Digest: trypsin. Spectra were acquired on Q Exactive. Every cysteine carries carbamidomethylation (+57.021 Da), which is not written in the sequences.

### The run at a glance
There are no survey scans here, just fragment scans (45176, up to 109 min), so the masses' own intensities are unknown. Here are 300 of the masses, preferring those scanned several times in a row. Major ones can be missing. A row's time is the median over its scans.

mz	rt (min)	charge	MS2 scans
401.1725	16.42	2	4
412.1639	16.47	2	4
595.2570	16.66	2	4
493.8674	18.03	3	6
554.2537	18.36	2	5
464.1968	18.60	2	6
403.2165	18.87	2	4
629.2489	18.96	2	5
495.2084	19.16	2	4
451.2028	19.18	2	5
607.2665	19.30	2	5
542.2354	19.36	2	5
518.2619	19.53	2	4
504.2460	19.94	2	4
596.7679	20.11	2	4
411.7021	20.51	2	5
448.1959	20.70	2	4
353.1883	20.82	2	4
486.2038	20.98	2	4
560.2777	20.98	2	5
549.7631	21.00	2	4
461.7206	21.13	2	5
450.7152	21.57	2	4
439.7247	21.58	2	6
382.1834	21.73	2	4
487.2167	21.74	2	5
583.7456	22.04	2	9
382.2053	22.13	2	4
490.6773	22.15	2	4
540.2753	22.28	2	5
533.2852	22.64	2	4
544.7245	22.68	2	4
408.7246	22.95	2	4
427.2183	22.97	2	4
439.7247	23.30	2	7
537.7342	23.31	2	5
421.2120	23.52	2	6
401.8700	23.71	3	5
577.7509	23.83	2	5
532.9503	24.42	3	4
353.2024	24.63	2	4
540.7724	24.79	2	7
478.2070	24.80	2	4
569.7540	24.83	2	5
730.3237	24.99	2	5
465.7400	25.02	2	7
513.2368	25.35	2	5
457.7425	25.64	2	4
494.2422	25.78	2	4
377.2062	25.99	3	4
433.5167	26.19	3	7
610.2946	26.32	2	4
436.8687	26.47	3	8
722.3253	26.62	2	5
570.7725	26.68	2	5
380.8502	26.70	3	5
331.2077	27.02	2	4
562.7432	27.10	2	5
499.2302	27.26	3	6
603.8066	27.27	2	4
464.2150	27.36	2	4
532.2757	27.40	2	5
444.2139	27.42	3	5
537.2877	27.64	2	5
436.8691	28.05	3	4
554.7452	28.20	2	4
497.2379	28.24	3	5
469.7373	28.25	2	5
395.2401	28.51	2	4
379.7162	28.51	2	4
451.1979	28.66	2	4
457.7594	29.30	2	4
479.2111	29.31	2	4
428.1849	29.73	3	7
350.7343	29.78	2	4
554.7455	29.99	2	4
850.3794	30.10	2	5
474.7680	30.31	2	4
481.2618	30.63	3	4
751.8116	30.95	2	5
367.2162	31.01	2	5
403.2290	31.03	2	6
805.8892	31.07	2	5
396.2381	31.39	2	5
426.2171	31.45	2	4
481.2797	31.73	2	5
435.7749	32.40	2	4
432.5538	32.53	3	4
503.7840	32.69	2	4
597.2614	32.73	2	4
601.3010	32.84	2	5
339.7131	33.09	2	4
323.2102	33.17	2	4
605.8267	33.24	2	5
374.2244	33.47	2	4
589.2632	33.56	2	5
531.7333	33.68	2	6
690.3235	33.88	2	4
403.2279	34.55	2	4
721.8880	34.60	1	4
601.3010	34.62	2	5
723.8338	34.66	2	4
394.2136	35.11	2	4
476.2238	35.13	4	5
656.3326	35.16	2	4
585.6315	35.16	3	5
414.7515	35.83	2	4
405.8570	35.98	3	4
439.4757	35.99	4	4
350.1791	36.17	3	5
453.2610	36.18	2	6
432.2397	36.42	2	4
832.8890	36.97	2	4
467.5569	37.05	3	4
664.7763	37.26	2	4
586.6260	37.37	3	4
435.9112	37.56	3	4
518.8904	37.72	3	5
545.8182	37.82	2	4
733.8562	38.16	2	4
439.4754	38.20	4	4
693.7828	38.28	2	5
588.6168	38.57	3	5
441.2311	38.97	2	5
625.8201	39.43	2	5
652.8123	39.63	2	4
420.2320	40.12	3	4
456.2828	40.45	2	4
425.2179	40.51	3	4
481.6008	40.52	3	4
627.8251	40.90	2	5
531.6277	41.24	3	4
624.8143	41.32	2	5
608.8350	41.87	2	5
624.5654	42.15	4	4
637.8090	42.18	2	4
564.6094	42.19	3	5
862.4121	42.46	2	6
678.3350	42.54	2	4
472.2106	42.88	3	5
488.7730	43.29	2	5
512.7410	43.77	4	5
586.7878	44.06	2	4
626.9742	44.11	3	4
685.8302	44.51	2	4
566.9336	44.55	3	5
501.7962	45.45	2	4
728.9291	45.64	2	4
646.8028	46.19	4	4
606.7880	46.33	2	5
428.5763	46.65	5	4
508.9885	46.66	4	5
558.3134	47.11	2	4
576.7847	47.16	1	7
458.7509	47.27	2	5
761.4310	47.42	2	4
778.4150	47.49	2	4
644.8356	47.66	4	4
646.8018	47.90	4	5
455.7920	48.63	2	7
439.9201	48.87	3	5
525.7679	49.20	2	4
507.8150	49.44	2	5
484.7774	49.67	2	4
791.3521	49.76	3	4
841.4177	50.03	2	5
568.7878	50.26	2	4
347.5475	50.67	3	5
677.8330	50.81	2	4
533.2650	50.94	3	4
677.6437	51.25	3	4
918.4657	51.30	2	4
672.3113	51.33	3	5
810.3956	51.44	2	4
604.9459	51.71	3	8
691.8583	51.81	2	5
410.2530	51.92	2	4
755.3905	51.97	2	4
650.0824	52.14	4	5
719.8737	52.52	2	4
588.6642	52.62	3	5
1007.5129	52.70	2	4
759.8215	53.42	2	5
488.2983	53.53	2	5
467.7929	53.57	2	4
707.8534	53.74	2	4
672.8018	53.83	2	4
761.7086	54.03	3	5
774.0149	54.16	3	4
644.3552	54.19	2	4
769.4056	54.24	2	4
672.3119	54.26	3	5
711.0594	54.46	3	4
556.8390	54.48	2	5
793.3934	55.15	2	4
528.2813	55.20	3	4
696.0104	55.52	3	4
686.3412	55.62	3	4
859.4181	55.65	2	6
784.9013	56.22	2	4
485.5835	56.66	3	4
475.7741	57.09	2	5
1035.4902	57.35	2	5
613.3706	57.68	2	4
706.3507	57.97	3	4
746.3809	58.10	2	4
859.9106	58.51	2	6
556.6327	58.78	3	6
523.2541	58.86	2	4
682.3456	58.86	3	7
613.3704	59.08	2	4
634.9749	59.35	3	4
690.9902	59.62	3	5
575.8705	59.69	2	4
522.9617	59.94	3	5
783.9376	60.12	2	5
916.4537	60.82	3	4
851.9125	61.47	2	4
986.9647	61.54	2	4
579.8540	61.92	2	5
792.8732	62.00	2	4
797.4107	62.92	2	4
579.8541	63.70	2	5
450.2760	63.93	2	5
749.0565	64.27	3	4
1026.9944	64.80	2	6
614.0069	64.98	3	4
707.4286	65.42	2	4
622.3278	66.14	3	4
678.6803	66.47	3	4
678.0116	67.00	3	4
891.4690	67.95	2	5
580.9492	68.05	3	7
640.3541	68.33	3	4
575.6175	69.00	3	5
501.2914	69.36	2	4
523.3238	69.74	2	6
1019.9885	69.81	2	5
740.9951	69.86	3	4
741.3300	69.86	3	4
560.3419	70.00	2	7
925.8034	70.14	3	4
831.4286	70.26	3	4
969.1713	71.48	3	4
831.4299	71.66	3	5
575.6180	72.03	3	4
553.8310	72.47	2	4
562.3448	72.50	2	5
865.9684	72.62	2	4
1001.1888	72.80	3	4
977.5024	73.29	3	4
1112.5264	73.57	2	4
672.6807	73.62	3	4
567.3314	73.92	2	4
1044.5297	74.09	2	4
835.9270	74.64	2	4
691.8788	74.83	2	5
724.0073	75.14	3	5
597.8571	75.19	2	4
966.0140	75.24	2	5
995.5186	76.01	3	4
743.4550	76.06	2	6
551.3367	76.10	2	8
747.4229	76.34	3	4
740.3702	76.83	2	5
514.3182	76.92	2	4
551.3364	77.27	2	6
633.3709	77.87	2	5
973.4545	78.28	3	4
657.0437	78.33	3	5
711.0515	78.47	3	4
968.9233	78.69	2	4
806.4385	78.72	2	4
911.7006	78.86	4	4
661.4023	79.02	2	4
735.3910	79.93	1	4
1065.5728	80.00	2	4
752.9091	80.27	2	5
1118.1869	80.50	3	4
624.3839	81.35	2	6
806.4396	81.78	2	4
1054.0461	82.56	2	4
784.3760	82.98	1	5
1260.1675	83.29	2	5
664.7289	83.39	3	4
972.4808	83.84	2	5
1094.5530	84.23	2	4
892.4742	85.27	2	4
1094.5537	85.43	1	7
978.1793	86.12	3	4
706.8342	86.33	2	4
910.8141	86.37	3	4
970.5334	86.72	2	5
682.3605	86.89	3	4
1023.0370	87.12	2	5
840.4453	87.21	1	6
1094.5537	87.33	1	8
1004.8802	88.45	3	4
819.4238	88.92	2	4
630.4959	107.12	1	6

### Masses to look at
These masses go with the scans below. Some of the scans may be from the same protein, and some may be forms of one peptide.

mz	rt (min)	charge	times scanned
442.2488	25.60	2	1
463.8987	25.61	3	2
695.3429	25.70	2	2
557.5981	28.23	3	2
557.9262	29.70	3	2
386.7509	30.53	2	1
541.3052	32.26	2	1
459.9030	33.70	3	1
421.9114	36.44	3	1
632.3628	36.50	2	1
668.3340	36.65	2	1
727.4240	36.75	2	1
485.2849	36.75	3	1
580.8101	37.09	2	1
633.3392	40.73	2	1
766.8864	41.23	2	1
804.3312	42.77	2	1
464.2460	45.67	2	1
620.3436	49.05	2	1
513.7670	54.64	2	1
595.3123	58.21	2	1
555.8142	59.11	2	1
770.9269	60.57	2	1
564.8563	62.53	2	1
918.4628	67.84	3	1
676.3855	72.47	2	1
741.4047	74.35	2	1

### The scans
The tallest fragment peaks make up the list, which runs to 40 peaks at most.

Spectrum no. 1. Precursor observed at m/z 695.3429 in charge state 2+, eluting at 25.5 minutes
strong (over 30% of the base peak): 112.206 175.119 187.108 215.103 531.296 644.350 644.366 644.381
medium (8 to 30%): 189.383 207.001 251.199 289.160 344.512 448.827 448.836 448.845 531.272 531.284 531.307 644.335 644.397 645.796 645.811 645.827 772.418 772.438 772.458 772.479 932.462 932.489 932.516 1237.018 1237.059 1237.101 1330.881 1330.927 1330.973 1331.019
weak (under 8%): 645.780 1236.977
Suggested sequence: VDENCKIEINR [very strong]
Source protein: Sec translocon accessory complex subunit YajC (yajC, S6A4V4, Treponema pedis)
Fragment ions: 175.12 is y1, 187.11 is a2, 644.37 is y5, 215.10 is b2, 289.16 is y2, 531.28 is y4, 772.46 is y6, 932.49 is y7, 645.81 is y10 2+

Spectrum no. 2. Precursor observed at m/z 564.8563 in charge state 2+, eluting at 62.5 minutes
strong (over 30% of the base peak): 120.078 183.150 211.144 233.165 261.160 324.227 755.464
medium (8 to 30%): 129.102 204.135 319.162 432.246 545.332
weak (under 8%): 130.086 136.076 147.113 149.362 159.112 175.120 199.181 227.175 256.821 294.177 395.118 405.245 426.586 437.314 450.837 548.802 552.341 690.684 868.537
Suggested sequence: IFIPIIIDGK [very strong]
Source protein: PDZ domain-containing protein (TPE_1006, S5ZLP3, Treponema pedis)
Fragment ions: 233.17 is a2, 261.16 is b2, 120.08 is imm(F), 211.14 is internal-IP, 755.46 is y7, 183.15 is internal-IP-CO, 324.23 is internal-IPI, 545.33 is y5, 319.16 is y3, 204.14 is y2, 432.25 is y4, 129.10 is y1-H2O, 199.18 is internal-II-CO, 227.18 is internal-II, 147.11 is y1, 437.31 is internal-IPII, 552.34 is internal-PIIID, 130.09 is y1-NH3

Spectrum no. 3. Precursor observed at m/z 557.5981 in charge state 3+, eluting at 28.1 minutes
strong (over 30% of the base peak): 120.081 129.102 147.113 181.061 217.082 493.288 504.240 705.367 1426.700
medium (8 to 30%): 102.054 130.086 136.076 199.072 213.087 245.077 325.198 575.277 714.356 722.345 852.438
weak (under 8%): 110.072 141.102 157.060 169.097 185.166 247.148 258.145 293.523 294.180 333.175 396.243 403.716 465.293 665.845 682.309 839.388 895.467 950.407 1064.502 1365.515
Suggested sequence: DEPARPAPDFAGNGEK [strong]
Source protein: Sec translocon accessory complex subunit YajC (yajC, S6A4V4, Treponema pedis)
Fragment ions: 217.08 is a2, 1426.70 is y14, 120.08 is imm(F), 147.11 is y1, 504.24 is y5, 129.10 is y1-H2O, 493.29 is internal-PARPA, 102.05 is imm(E), 575.28 is y6, 130.09 is y1-NH3, 245.08 is b2, 722.35 is y7, 325.20 is internal-PAR, 213.09 is internal-PD, 141.10 is internal-PA-CO, 333.18 is y3, 258.15 is y2-H2O, 169.10 is internal-PA

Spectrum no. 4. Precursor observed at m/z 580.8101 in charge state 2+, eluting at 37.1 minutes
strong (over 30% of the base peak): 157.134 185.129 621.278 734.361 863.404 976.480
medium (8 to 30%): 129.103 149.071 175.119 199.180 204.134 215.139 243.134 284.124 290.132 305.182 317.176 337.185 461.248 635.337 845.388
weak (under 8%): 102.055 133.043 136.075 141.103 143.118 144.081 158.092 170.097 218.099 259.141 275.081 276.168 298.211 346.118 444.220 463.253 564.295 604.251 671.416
Suggested sequence: AIIEICNATR [very strong]
Source protein: Methanol dehydrogenase regulatory protein MoxR (TPE_0589, S5ZSM6, Treponema pedis)
Fragment ions: 157.13 is a2, 863.40 is y7, 976.48 is y8, 734.36 is y6, 621.28 is y5, 185.13 is b2, 243.13 is internal-IE, 175.12 is y1, 215.14 is internal-IE-CO, 461.25 is y4, 845.39 is y7-H2O, 259.14 is y2-NH3, 158.09 is y1-NH3, 133.04 is imm(C(cam)), 275.08 is internal-CN, 346.12 is internal-CNA, 298.21 is b3, 604.25 is y5-NH3, 102.06 is imm(E), 444.22 is y4-NH3, 276.17 is y2

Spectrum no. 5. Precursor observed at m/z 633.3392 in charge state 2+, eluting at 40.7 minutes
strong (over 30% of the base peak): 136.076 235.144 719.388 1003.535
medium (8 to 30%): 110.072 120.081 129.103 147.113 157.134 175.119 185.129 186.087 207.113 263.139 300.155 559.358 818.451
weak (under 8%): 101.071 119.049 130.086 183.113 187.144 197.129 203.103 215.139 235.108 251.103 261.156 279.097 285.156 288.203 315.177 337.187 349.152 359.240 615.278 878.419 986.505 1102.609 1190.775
Suggested sequence: YVGQVCSIALR [very strong]
Source protein: Hexokinase (TPE_0072, S5ZRE2, Treponema pedis)
Fragment ions: 136.08 is imm(Y), 1003.54 is y9, 235.14 is a2, 719.39 is y6, 818.45 is y7, 157.13 is internal-IA-CO, 186.09 is internal-GQ, 175.12 is y1, 263.14 is b2, 185.13 is internal-IA, 559.36 is y5, 285.16 is internal-VGQ, 359.24 is y3, 986.51 is y9-NH3, 101.07 is imm(Q), 1102.61 is y10, 288.20 is y2

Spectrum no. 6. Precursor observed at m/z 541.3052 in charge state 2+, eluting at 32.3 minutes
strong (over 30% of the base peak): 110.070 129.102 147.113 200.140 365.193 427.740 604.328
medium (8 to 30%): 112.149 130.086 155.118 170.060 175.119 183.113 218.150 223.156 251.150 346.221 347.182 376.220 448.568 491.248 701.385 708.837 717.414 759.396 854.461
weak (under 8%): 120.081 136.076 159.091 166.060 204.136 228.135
Suggested sequence: NIHILDGTAK [very strong]
Source protein: Glucosamine-6-phosphate deaminase (nagB, S6A2Z1, Treponema pedis)
Fragment ions: 110.07 is imm(H), 129.10 is y1-H2O, 200.14 is a2, 147.11 is y1, 427.74 is y8 2+, 604.33 is y6, 365.19 is b3, 130.09 is y1-NH3, 223.16 is internal-IH-CO, 251.15 is internal-IH, 717.41 is y7, 347.18 is b3-H2O, 218.15 is y2, 376.22 is y4, 491.25 is y5, 228.14 is b2

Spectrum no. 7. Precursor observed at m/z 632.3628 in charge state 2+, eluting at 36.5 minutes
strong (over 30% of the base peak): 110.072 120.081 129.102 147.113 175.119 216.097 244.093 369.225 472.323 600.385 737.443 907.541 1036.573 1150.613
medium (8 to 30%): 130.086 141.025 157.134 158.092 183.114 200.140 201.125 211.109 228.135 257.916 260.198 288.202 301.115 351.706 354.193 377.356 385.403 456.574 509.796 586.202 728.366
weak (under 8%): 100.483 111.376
Suggested sequence: INEGLHQALLR [very strong]
Source protein: Hexokinase (TPE_0072, S5ZRE2, Treponema pedis)
Fragment ions: 600.39 is y5, 737.44 is y6, 110.07 is imm(H), 907.54 is y8, 175.12 is y1, 369.23 is y6 2+, 1036.57 is y9, 472.32 is y4, 244.09 is internal-NE, 216.10 is internal-NE-CO, 1150.61 is y10, 228.14 is b2, 301.12 is internal-NEG, 509.80 is y9-H2O 2+, 288.20 is y2, 211.11 is b2-NH3, 200.14 is a2, 158.09 is y1-NH3

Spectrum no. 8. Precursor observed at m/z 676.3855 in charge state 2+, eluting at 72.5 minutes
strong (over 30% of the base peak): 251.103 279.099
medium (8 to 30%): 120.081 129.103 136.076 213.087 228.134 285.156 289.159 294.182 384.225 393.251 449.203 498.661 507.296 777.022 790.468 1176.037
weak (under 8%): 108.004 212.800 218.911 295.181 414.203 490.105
Suggested sequence: DYIGIIGLNVFK [very strong]
Source protein: PDZ domain-containing protein (TPE_1006, S5ZLP3, Treponema pedis)
Fragment ions: 251.10 is a2, 279.10 is b2, 136.08 is imm(Y), 120.08 is imm(F), 285.16 is internal-GLN, 449.20 is b4, 507.30 is y4, 384.23 is internal-GLNV, 228.13 is internal-LN, 129.10 is y1-H2O, 294.18 is y2, 393.25 is y3

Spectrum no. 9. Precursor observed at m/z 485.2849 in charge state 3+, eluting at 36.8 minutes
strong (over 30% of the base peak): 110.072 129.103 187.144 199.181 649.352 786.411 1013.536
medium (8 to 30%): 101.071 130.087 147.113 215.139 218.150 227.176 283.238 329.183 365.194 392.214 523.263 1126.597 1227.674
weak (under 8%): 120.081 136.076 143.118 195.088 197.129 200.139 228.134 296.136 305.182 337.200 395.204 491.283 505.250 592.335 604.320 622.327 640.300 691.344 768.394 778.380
Suggested sequence: IITIGGIHGTVSSAK [very strong]
Source protein: Sec translocon accessory complex subunit YajC (yajC, S6A4V4, Treponema pedis)
Fragment ions: 187.14 is internal-IT-CO, 199.18 is a2, 1013.54 is y11, 786.41 is y8, 110.07 is imm(H), 649.35 is y7, 129.10 is y1-H2O, 130.09 is y1-NH3, 147.11 is y1, 215.14 is internal-IT, 227.18 is b2, 1227.67 is y13, 218.15 is y2, 392.21 is y4, 365.19 is internal-GGIH, 329.18 is internal-TIGG, 768.39 is y8-H2O, 592.34 is y6, 305.18 is y3, 197.13 is internal-IT-H2O, 195.09 is internal-HG, 200.14 is y2-H2O, 296.14 is internal-HGT, 228.13 is internal-IGG, 395.20 is internal-HGTV, 491.28 is y5

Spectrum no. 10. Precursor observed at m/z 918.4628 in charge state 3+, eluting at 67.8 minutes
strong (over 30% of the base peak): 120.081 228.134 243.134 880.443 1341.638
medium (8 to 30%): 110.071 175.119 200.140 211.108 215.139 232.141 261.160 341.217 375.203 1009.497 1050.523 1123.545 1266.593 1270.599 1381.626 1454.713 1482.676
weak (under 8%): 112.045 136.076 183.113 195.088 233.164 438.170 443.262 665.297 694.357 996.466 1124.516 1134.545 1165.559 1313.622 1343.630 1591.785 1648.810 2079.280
Suggested sequence: INLFFGGIGADGHIAFNEPYSSLASR [strong]
Source protein: Glucosamine-6-phosphate deaminase (nagB, S6A2Z1, Treponema pedis)
Fragment ions: 228.13 is b2, 1341.64 is y12, 880.44 is y8, 120.08 is imm(F), 341.22 is b3, 375.20 is internal-NLF, 261.16 is internal-LF, 1270.60 is y11, 1123.55 is y10, 110.07 is imm(H), 175.12 is y1, 211.11 is b2-NH3, 200.14 is a2, 1454.71 is y13, 1009.50 is y9, 136.08 is imm(Y), 233.16 is internal-LF-CO, 1648.81 is y15, 195.09 is internal-GH, 1591.79 is y14

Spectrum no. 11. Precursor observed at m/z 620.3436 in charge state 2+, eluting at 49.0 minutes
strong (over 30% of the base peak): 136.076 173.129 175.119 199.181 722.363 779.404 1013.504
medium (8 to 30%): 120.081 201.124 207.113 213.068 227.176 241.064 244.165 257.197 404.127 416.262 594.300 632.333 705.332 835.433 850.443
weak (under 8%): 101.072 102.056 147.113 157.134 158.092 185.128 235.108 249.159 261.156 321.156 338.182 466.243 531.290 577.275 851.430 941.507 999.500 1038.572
Suggested sequence: LIYAFTDAAVR [very strong]
Source protein: FAD/FMN-binding oxidoreductase (TPE_2430, S6A939, Treponema pedis)
Fragment ions: 136.08 is imm(Y), 1013.50 is y9, 199.18 is a2, 779.40 is y7, 175.12 is y1, 416.26 is y4, 120.08 is imm(F), 227.18 is b2, 850.44 is y8, 207.11 is internal-YA-CO, 632.33 is y6, 158.09 is y1-NH3, 235.11 is internal-YA, 531.29 is y5

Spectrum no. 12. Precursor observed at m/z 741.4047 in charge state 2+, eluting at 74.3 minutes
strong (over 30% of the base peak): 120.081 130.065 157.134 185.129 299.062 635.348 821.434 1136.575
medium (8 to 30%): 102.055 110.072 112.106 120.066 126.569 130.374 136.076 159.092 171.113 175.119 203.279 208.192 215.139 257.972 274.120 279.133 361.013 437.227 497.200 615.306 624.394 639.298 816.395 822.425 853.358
Suggested sequence: ALAELHWISDILT [strong]
Source protein: FAD/FMN-binding oxidoreductase (TPE_2430, S6A939, Treponema pedis)
Fragment ions: 1136.58 is b10, 157.13 is a2, 821.43 is b7, 185.13 is b2, 635.35 is b6, 102.06 is y1-H2O, 120.07 is y1, 159.09 is imm(W), 215.14 is y2-H2O, 110.07 is imm(H)

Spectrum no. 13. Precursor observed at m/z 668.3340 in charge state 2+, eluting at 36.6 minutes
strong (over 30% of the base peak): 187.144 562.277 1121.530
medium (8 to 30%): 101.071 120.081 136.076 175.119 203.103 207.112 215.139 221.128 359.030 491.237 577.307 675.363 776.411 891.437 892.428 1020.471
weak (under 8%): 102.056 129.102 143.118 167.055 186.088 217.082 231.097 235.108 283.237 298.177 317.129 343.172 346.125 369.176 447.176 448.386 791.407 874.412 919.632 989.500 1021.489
Suggested sequence: TLTEDTIAMNAR [very strong]
Source protein: Glucosamine-6-phosphate deaminase (nagB, S6A2Z1, Treponema pedis)
Fragment ions: 187.14 is a2, 1121.53 is y10, 562.28 is y5, 215.14 is b2, 891.44 is y8, 776.41 is y7, 1020.47 is y9, 675.36 is y6, 175.12 is y1, 203.10 is internal-TE-CO, 491.24 is y4, 343.17 is y3-NH3, 231.10 is internal-TE, 346.13 is internal-TED, 298.18 is b3-H2O, 874.41 is y8-NH3, 186.09 is internal-NA, 317.13 is internal-AMN, 217.08 is internal-DT, 447.18 is internal-TEDT, 102.06 is imm(E)

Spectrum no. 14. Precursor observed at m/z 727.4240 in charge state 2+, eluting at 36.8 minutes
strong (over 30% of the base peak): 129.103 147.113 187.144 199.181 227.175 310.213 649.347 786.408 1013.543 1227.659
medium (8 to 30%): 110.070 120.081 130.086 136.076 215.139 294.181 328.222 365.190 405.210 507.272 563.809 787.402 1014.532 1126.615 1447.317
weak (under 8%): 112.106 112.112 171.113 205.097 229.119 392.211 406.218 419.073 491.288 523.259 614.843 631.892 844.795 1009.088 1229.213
The same neutral mass as scan 9, at another charge and at about the same time. Shared peaks include that scan's b2, y1, y4, y5, y7, y8, y11 and y13.
Suggested sequence: IITIGGIHGTVSSAK [very strong]
Source protein: Sec translocon accessory complex subunit YajC (yajC, S6A4V4, Treponema pedis)
Fragment ions: 199.18 is a2, 227.18 is b2, 1013.54 is y11, 786.41 is y8, 187.14 is internal-IT-CO, 649.35 is y7, 129.10 is y1-H2O, 1227.66 is y13, 147.11 is y1, 310.21 is b3-H2O, 130.09 is y1-NH3, 328.22 is b3, 110.07 is imm(H), 507.27 is y11 2+, 215.14 is internal-IT, 1126.62 is y12, 563.81 is y12 2+, 365.19 is internal-GGIH, 392.21 is y4, 491.29 is y5, 171.11 is internal-IG

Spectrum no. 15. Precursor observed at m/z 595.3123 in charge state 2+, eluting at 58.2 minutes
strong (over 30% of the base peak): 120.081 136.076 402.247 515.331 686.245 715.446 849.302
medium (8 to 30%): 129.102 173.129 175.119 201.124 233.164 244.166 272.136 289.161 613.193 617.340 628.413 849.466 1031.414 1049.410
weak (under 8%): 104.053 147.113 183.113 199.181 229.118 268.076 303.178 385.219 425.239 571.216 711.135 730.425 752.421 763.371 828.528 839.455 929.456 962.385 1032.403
Suggested sequence: FLYEFLTEK [strong]
Source protein: Hexokinase (TPE_0072, S5ZRE2, Treponema pedis)
Fragment ions: 136.08 is imm(Y), 120.08 is imm(F), 129.10 is y1-H2O, 233.16 is a2, 147.11 is y1, 929.46 is y7

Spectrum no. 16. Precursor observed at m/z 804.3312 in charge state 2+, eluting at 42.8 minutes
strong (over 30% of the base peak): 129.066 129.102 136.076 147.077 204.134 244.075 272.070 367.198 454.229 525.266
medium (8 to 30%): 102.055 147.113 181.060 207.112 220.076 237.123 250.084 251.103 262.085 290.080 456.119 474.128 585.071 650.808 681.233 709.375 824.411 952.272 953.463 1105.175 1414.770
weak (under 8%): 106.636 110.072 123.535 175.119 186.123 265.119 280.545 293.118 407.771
Suggested sequence: ECSDYEDAIASYGK [very strong]
Source protein: Glucosamine-6-phosphate deaminase (nagB, S6A2Z1, Treponema pedis)
Fragment ions: 136.08 is imm(Y), 525.27 is y5, 272.07 is b2-H2O, 454.23 is y4, 204.13 is y2, 367.20 is y3, 129.10 is y1-H2O, 474.13 is b4-H2O, 147.11 is y1, 824.41 is y8, 290.08 is b2, 102.06 is a1, 953.46 is y9, 251.10 is internal-SY, 262.09 is a2, 186.12 is y2-H2O

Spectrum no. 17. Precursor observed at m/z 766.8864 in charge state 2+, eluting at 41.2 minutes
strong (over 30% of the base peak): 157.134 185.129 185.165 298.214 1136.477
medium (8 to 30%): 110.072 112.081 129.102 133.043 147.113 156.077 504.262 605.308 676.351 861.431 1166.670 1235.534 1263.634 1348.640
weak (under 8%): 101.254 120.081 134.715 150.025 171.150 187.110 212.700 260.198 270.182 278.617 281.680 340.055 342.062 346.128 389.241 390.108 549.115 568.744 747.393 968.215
Suggested sequence: AIIVCDNAATDELK [very strong]
Source protein: Glucosamine-6-phosphate deaminase (nagB, S6A2Z1, Treponema pedis)
Fragment ions: 185.13 is b2, 157.13 is a2, 1136.48 is y10, 298.21 is b3, 1235.53 is y11, 605.31 is y5, 676.35 is y6, 133.04 is imm(C(cam)), 504.26 is y4, 129.10 is y1-H2O, 861.43 is y8, 1348.64 is y12, 147.11 is y1, 390.11 is internal-CDN, 260.20 is y2, 568.74 is y10 2+, 747.39 is y7, 389.24 is y3

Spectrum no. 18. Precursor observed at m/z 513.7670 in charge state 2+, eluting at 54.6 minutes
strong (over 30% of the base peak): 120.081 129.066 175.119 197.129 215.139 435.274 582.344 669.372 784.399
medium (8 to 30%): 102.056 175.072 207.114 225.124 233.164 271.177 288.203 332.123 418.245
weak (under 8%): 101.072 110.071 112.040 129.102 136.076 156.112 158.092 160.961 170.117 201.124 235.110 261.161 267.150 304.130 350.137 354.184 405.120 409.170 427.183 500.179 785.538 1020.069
Suggested sequence: EIDSFFLR [very strong]
Source protein: Hexokinase (TPE_0072, S5ZRE2, Treponema pedis)
Fragment ions: 784.40 is y6, 120.08 is imm(F), 215.14 is a2, 175.12 is y1, 669.37 is y5, 435.27 is y3, 582.34 is y4, 288.20 is y2, 102.06 is a1, 225.12 is b2-H2O, 271.18 is y2-NH3, 233.16 is internal-FL-CO, 207.11 is internal-SF-CO, 418.25 is y3-NH3, 332.12 is internal-DSF-H2O, 427.18 is b4-H2O, 261.16 is internal-FL, 235.11 is internal-SF, 350.14 is internal-DSF, 158.09 is y1-NH3

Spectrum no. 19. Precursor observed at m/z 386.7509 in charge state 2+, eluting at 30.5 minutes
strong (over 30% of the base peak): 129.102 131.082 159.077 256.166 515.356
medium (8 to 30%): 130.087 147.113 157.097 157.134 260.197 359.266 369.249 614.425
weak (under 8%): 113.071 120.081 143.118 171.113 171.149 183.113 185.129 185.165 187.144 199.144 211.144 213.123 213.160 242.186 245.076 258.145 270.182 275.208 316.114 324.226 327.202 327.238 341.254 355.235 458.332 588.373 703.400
Suggested sequence: SAVGVVLK [very strong]
Source protein: Sec translocon accessory complex subunit YajC (yajC, S6A4V4, Treponema pedis)
Fragment ions: 131.08 is a2, 256.17 is internal-VGV, 515.36 is y5, 159.08 is b2, 129.10 is y1-H2O, 260.20 is y2, 147.11 is y1, 614.43 is y6, 157.10 is internal-VG, 359.27 is y3, 130.09 is y1-NH3, 369.25 is internal-GVVL, 355.24 is internal-VGVV, 143.12 is internal-AV-CO, 185.17 is internal-VL-CO, 242.19 is y2-H2O, 213.16 is internal-VL, 327.20 is internal-AVGV, 341.25 is y3-H2O, 171.11 is internal-AV, 199.14 is internal-VV, 458.33 is y4, 258.15 is b3, 171.15 is internal-VV-CO

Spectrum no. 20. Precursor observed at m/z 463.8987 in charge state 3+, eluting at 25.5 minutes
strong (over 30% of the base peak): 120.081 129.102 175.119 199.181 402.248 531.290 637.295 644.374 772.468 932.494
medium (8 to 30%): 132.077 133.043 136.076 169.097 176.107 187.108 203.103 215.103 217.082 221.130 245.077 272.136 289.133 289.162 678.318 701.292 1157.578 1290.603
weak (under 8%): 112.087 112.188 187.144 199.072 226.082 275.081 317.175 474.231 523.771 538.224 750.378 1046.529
Same neutral mass as scan 1, at another charge and at about the same time. Shared peaks include scan 1's b2, y1, y2, y4, y5, y6 and y7.
Suggested sequence: VDENCKIEINR [very strong]
Source protein: Sec translocon accessory complex subunit YajC (yajC, S6A4V4, Treponema pedis)
Fragment ions: 644.37 is y5, 531.29 is y4, 637.30 is y10-NH3 2+, 932.49 is y7, 772.47 is y6, 175.12 is y1, 402.25 is y3, 1290.60 is y10, 217.08 is internal-DE-CO, 187.11 is a2, 245.08 is internal-DE, 289.16 is y2, 133.04 is imm(C(cam)), 272.14 is y2-NH3, 215.10 is b2, 289.13 is internal-CK, 1157.58 is y9-H2O, 523.77 is y8 2+, 275.08 is internal-NC, 1046.53 is y8, 112.09 is imm(R-NH3)

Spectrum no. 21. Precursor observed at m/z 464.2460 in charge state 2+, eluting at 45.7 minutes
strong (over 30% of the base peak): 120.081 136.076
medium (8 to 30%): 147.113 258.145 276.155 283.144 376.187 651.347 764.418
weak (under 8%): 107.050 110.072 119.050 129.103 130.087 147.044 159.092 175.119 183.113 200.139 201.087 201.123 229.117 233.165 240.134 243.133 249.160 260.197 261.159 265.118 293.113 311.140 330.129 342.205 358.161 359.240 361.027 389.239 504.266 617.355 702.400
Suggested sequence: YFLDIEK [very strong]
Source protein: Glucosamine-6-phosphate deaminase (nagB, S6A2Z1, Treponema pedis)
Fragment ions: 136.08 is imm(Y), 120.08 is imm(F), 283.14 is a2, 147.11 is y1, 276.16 is y2, 258.15 is y2-H2O, 376.19 is internal-FLD, 764.42 is y6, 504.27 is y4, 617.36 is y5, 129.10 is y1-H2O, 201.12 is internal-LD-CO, 233.17 is internal-FL-CO, 389.24 is y3, 130.09 is y1-NH3, 229.12 is internal-LD, 342.21 is internal-LDI, 243.13 is internal-IE, 261.16 is internal-FL, 358.16 is internal-DIE, 311.14 is b2

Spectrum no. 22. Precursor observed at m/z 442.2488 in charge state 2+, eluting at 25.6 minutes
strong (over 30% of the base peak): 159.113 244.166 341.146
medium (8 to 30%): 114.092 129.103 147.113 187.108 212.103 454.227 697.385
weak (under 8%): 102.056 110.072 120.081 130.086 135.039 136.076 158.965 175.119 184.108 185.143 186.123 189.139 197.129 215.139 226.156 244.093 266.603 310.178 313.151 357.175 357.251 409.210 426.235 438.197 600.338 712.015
Suggested sequence: SVPNEIPK [very strong]
Source protein: Hexokinase (TPE_0072, S5ZRE2, Treponema pedis)
Fragment ions: 159.11 is a2, 341.15 is internal-PNE, 244.17 is y2, 129.10 is y1-H2O, 697.39 is y6, 212.10 is internal-PN, 454.23 is internal-PNEI, 147.11 is y1, 187.11 is b2, 600.34 is y5, 130.09 is y1-NH3, 244.09 is internal-NE, 357.25 is y3, 226.16 is y2-H2O, 357.18 is internal-NEI, 197.13 is internal-VP, 184.11 is internal-PN-CO, 102.06 is imm(E)

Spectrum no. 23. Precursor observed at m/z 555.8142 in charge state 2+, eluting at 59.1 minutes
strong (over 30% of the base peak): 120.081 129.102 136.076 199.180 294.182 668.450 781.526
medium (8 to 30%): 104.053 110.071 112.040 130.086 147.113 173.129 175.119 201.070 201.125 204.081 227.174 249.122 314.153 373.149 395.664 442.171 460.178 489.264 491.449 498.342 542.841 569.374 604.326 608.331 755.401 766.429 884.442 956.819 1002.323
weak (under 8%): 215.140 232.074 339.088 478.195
Suggested sequence: LLEFNSIFK [very strong]
Source protein: tRNA (guanine-N(7)-)-methyltransferase (trmB, S5ZRK2, Treponema pedis)
Fragment ions: 199.18 is a2, 120.08 is imm(F), 294.18 is y2, 129.10 is y1-H2O, 147.11 is y1, 884.44 is y7, 227.17 is b2, 755.40 is y6, 130.09 is y1-NH3, 608.33 is y5

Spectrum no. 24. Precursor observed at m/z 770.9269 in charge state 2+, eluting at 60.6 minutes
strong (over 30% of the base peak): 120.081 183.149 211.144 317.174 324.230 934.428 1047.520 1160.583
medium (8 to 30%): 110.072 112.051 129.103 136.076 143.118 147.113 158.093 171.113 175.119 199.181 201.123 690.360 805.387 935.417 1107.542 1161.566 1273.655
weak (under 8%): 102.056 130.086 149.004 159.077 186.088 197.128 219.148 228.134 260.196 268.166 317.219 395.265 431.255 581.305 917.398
Suggested sequence: AVPLLIEDMQNGLK [very strong]
Source protein: Hexokinase (TPE_0072, S5ZRE2, Treponema pedis)
Fragment ions: 324.23 is internal-PLL, 1047.52 is y9, 1160.58 is y10, 934.43 is y8, 147.11 is y1, 143.12 is a2, 129.10 is y1-H2O, 690.36 is y6, 805.39 is y7, 171.11 is b2, 317.22 is y3, 431.26 is y4, 917.40 is y8-NH3, 130.09 is y1-NH3, 268.17 is b3, 260.20 is y2, 102.06 is imm(E)

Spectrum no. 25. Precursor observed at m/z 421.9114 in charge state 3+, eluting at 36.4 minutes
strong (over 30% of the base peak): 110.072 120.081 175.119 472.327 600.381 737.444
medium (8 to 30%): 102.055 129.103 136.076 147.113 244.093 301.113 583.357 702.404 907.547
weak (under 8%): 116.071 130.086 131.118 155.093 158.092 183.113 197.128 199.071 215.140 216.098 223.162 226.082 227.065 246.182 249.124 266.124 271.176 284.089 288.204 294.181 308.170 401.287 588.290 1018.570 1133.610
The same neutral mass as scan 7, in a different charge state and at about the same time. Shared peaks include scan 7's y1, y2, y4, y5, y6 and y8.
Suggested sequence: INEGLHQALLR [very strong]
Source protein: Hexokinase (TPE_0072, S5ZRE2, Treponema pedis)
Fragment ions: 737.44 is y6, 110.07 is imm(H), 600.38 is y5, 175.12 is y1, 472.33 is y4, 244.09 is internal-NE, 102.06 is imm(E), 907.55 is y8, 301.11 is internal-NEG, 583.36 is y5-NH3, 266.12 is internal-HQ, 1133.61 is y10-NH3, 226.08 is internal-NE-H2O, 158.09 is y1-NH3, 1018.57 is y9-H2O, 216.10 is internal-NE-CO, 288.20 is y2, 271.18 is y2-NH3, 401.29 is y3

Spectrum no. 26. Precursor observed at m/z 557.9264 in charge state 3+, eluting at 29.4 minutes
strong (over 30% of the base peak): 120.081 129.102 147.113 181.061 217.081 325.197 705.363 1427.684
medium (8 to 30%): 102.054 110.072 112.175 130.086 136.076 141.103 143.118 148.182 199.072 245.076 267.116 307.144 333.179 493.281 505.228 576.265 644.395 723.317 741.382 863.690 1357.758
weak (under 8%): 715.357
Relative to scan 3, the neutral mass is about 0.98 Da heavier. Recurring here: scan 3's b2, y1 and y3. Moved by the same mass: that scan's y5 to 505.23, y6 to 576.27, y7 to 723.32, y14 to 1427.68.
Suggested sequence: DEPARPAPDFAGN(deam)GEK [strong]
Source protein: Sec translocon accessory complex subunit YajC (yajC, S6A4V4, Treponema pedis)
Fragment ions: 217.08 is a2, 120.08 is imm(F), 1427.68 is y14, 129.10 is y1-H2O, 147.11 is y1, 325.20 is internal-PAR, 130.09 is y1-NH3, 333.18 is y3, 102.05 is imm(E), 505.23 is y5, 576.27 is y6, 723.32 is y7, 245.08 is b2

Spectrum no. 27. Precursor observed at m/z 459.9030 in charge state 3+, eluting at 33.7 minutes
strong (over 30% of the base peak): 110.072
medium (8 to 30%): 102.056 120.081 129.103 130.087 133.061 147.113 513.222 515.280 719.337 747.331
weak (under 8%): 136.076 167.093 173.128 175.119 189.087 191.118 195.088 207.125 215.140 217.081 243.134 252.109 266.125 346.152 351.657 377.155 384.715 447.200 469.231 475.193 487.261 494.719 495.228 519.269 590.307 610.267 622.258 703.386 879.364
Suggested sequence: HNFNPHIELEK [very strong]
Source protein: Hexokinase (TPE_0072, S5ZRE2, Treponema pedis)
Fragment ions: 110.07 is imm(H), 120.08 is imm(F), 719.34 is a6, 129.10 is y1-H2O, 747.33 is b6, 130.09 is y1-NH3, 102.06 is imm(E), 513.22 is b4, 147.11 is y1, 495.23 is b8 2+, 252.11 is b2, 243.13 is internal-IE, 215.14 is internal-IE-CO, 610.27 is b5, 384.72 is y6 2+

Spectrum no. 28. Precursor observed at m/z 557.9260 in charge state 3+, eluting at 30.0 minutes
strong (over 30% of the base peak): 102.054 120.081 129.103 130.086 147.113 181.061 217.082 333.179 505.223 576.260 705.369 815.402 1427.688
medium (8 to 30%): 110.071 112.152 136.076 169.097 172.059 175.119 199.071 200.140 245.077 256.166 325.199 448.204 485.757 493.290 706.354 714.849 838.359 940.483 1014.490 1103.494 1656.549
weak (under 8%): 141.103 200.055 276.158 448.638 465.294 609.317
The same precursor as scan 26. Recurring here: scan 26's b2, y1, y3, y5, y6 and y14.
Suggested sequence: DEPARPAPDFAGN(deam)GEK [very strong]
Source protein: Sec translocon accessory complex subunit YajC (yajC, S6A4V4, Treponema pedis)
Fragment ions: 120.08 is imm(F), 217.08 is a2, 129.10 is y1-H2O, 333.18 is y3, 147.11 is y1, 1427.69 is y14, 102.05 is imm(E), 130.09 is y1-NH3, 505.22 is y5, 576.26 is y6, 245.08 is b2, 325.20 is internal-PAR, 493.29 is internal-PARPA, 448.20 is y4, 838.36 is y8, 1103.49 is y11, 169.10 is internal-PA, 276.16 is y2, 141.10 is internal-PA-CO

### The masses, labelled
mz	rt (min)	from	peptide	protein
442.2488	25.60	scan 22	SVPNEIPK	Hexokinase (S5ZRE2)
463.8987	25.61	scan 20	VDENCKIEINR	yajC
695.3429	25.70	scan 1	VDENCKIEINR	yajC
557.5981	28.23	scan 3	DEPARPAPDFAGNGEK	yajC
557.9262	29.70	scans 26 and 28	DEPARPAPDFAGN(deam)GEK	yajC
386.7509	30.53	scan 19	SAVGVVLK	yajC
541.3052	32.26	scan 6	NIHILDGTAK	nagB
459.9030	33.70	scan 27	HNFNPHIELEK	Hexokinase (S5ZRE2)
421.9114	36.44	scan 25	INEGLHQALLR	Hexokinase (S5ZRE2)
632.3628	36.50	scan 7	INEGLHQALLR	Hexokinase (S5ZRE2)
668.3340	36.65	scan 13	TLTEDTIAMNAR	nagB
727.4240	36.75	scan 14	IITIGGIHGTVSSAK	yajC
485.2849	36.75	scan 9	IITIGGIHGTVSSAK	yajC
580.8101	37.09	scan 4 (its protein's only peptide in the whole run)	AIIEICNATR	Methanol dehydrogenase regulatory protein MoxR (S5ZSM6) (rests on one peptide)
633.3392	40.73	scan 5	YVGQVCSIALR	Hexokinase (S5ZRE2)
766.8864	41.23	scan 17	AIIVCDNAATDELK	nagB
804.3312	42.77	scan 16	ECSDYEDAIASYGK	nagB
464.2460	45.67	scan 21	YFLDIEK	nagB
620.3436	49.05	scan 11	LIYAFTDAAVR	FAD/FMN-binding oxidoreductase (S6A939)
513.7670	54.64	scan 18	EIDSFFLR	Hexokinase (S5ZRE2)
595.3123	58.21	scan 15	FLYEFLTEK	Hexokinase (S5ZRE2)
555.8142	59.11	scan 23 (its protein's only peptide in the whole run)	LLEFNSIFK	trmB (rests on one peptide)
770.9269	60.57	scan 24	AVPLLIEDMQNGLK	Hexokinase (S5ZRE2)
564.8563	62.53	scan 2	IFIPIIIDGK	PDZ domain-containing protein (S5ZLP3)
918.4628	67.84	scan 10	INLFFGGIGADGHIAFNEPYSSLASR	nagB
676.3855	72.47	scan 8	DYIGIIGLNVFK	PDZ domain-containing protein (S5ZLP3)
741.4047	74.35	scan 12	ALAELHWISDILT	FAD/FMN-binding oxidoreductase (S6A939)

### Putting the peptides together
- Scans 1, 3, 9, 14, 19, 20, 26 and 28: 4 peptides of Sec translocon accessory complex subunit YajC (yajC, S6A4V4, Treponema pedis). These scans cover residues 57-71 and 79-113 of its 144 residues.
- Scans 2 and 8: 2 peptides of PDZ domain-containing protein (TPE_1006, S5ZLP3, Treponema pedis). These scans cover residues 120-131 and 170-179 of its 380 residues.
- Scans 5, 7, 15, 18, 22, 24, 25 and 27: 7 peptides of Hexokinase (TPE_0072, S5ZRE2, Treponema pedis). These scans cover residues 3-35, 52-59, 161-171, 280-290 and 405-413 of its 436 residues.
- Scans 6, 10, 13, 16, 17 and 21: 6 peptides of Glucosamine-6-phosphate deaminase (nagB, S6A2Z1, Treponema pedis). These scans cover residues 103-112, 117-156, 161-172, 235-248 and 254-260 of its 263 residues.
- Scans 11 and 12: 2 peptides of FAD/FMN-binding oxidoreductase (TPE_2430, S6A939, Treponema pedis). These scans cover residues 119-129 and 301-313 of its 313 residues.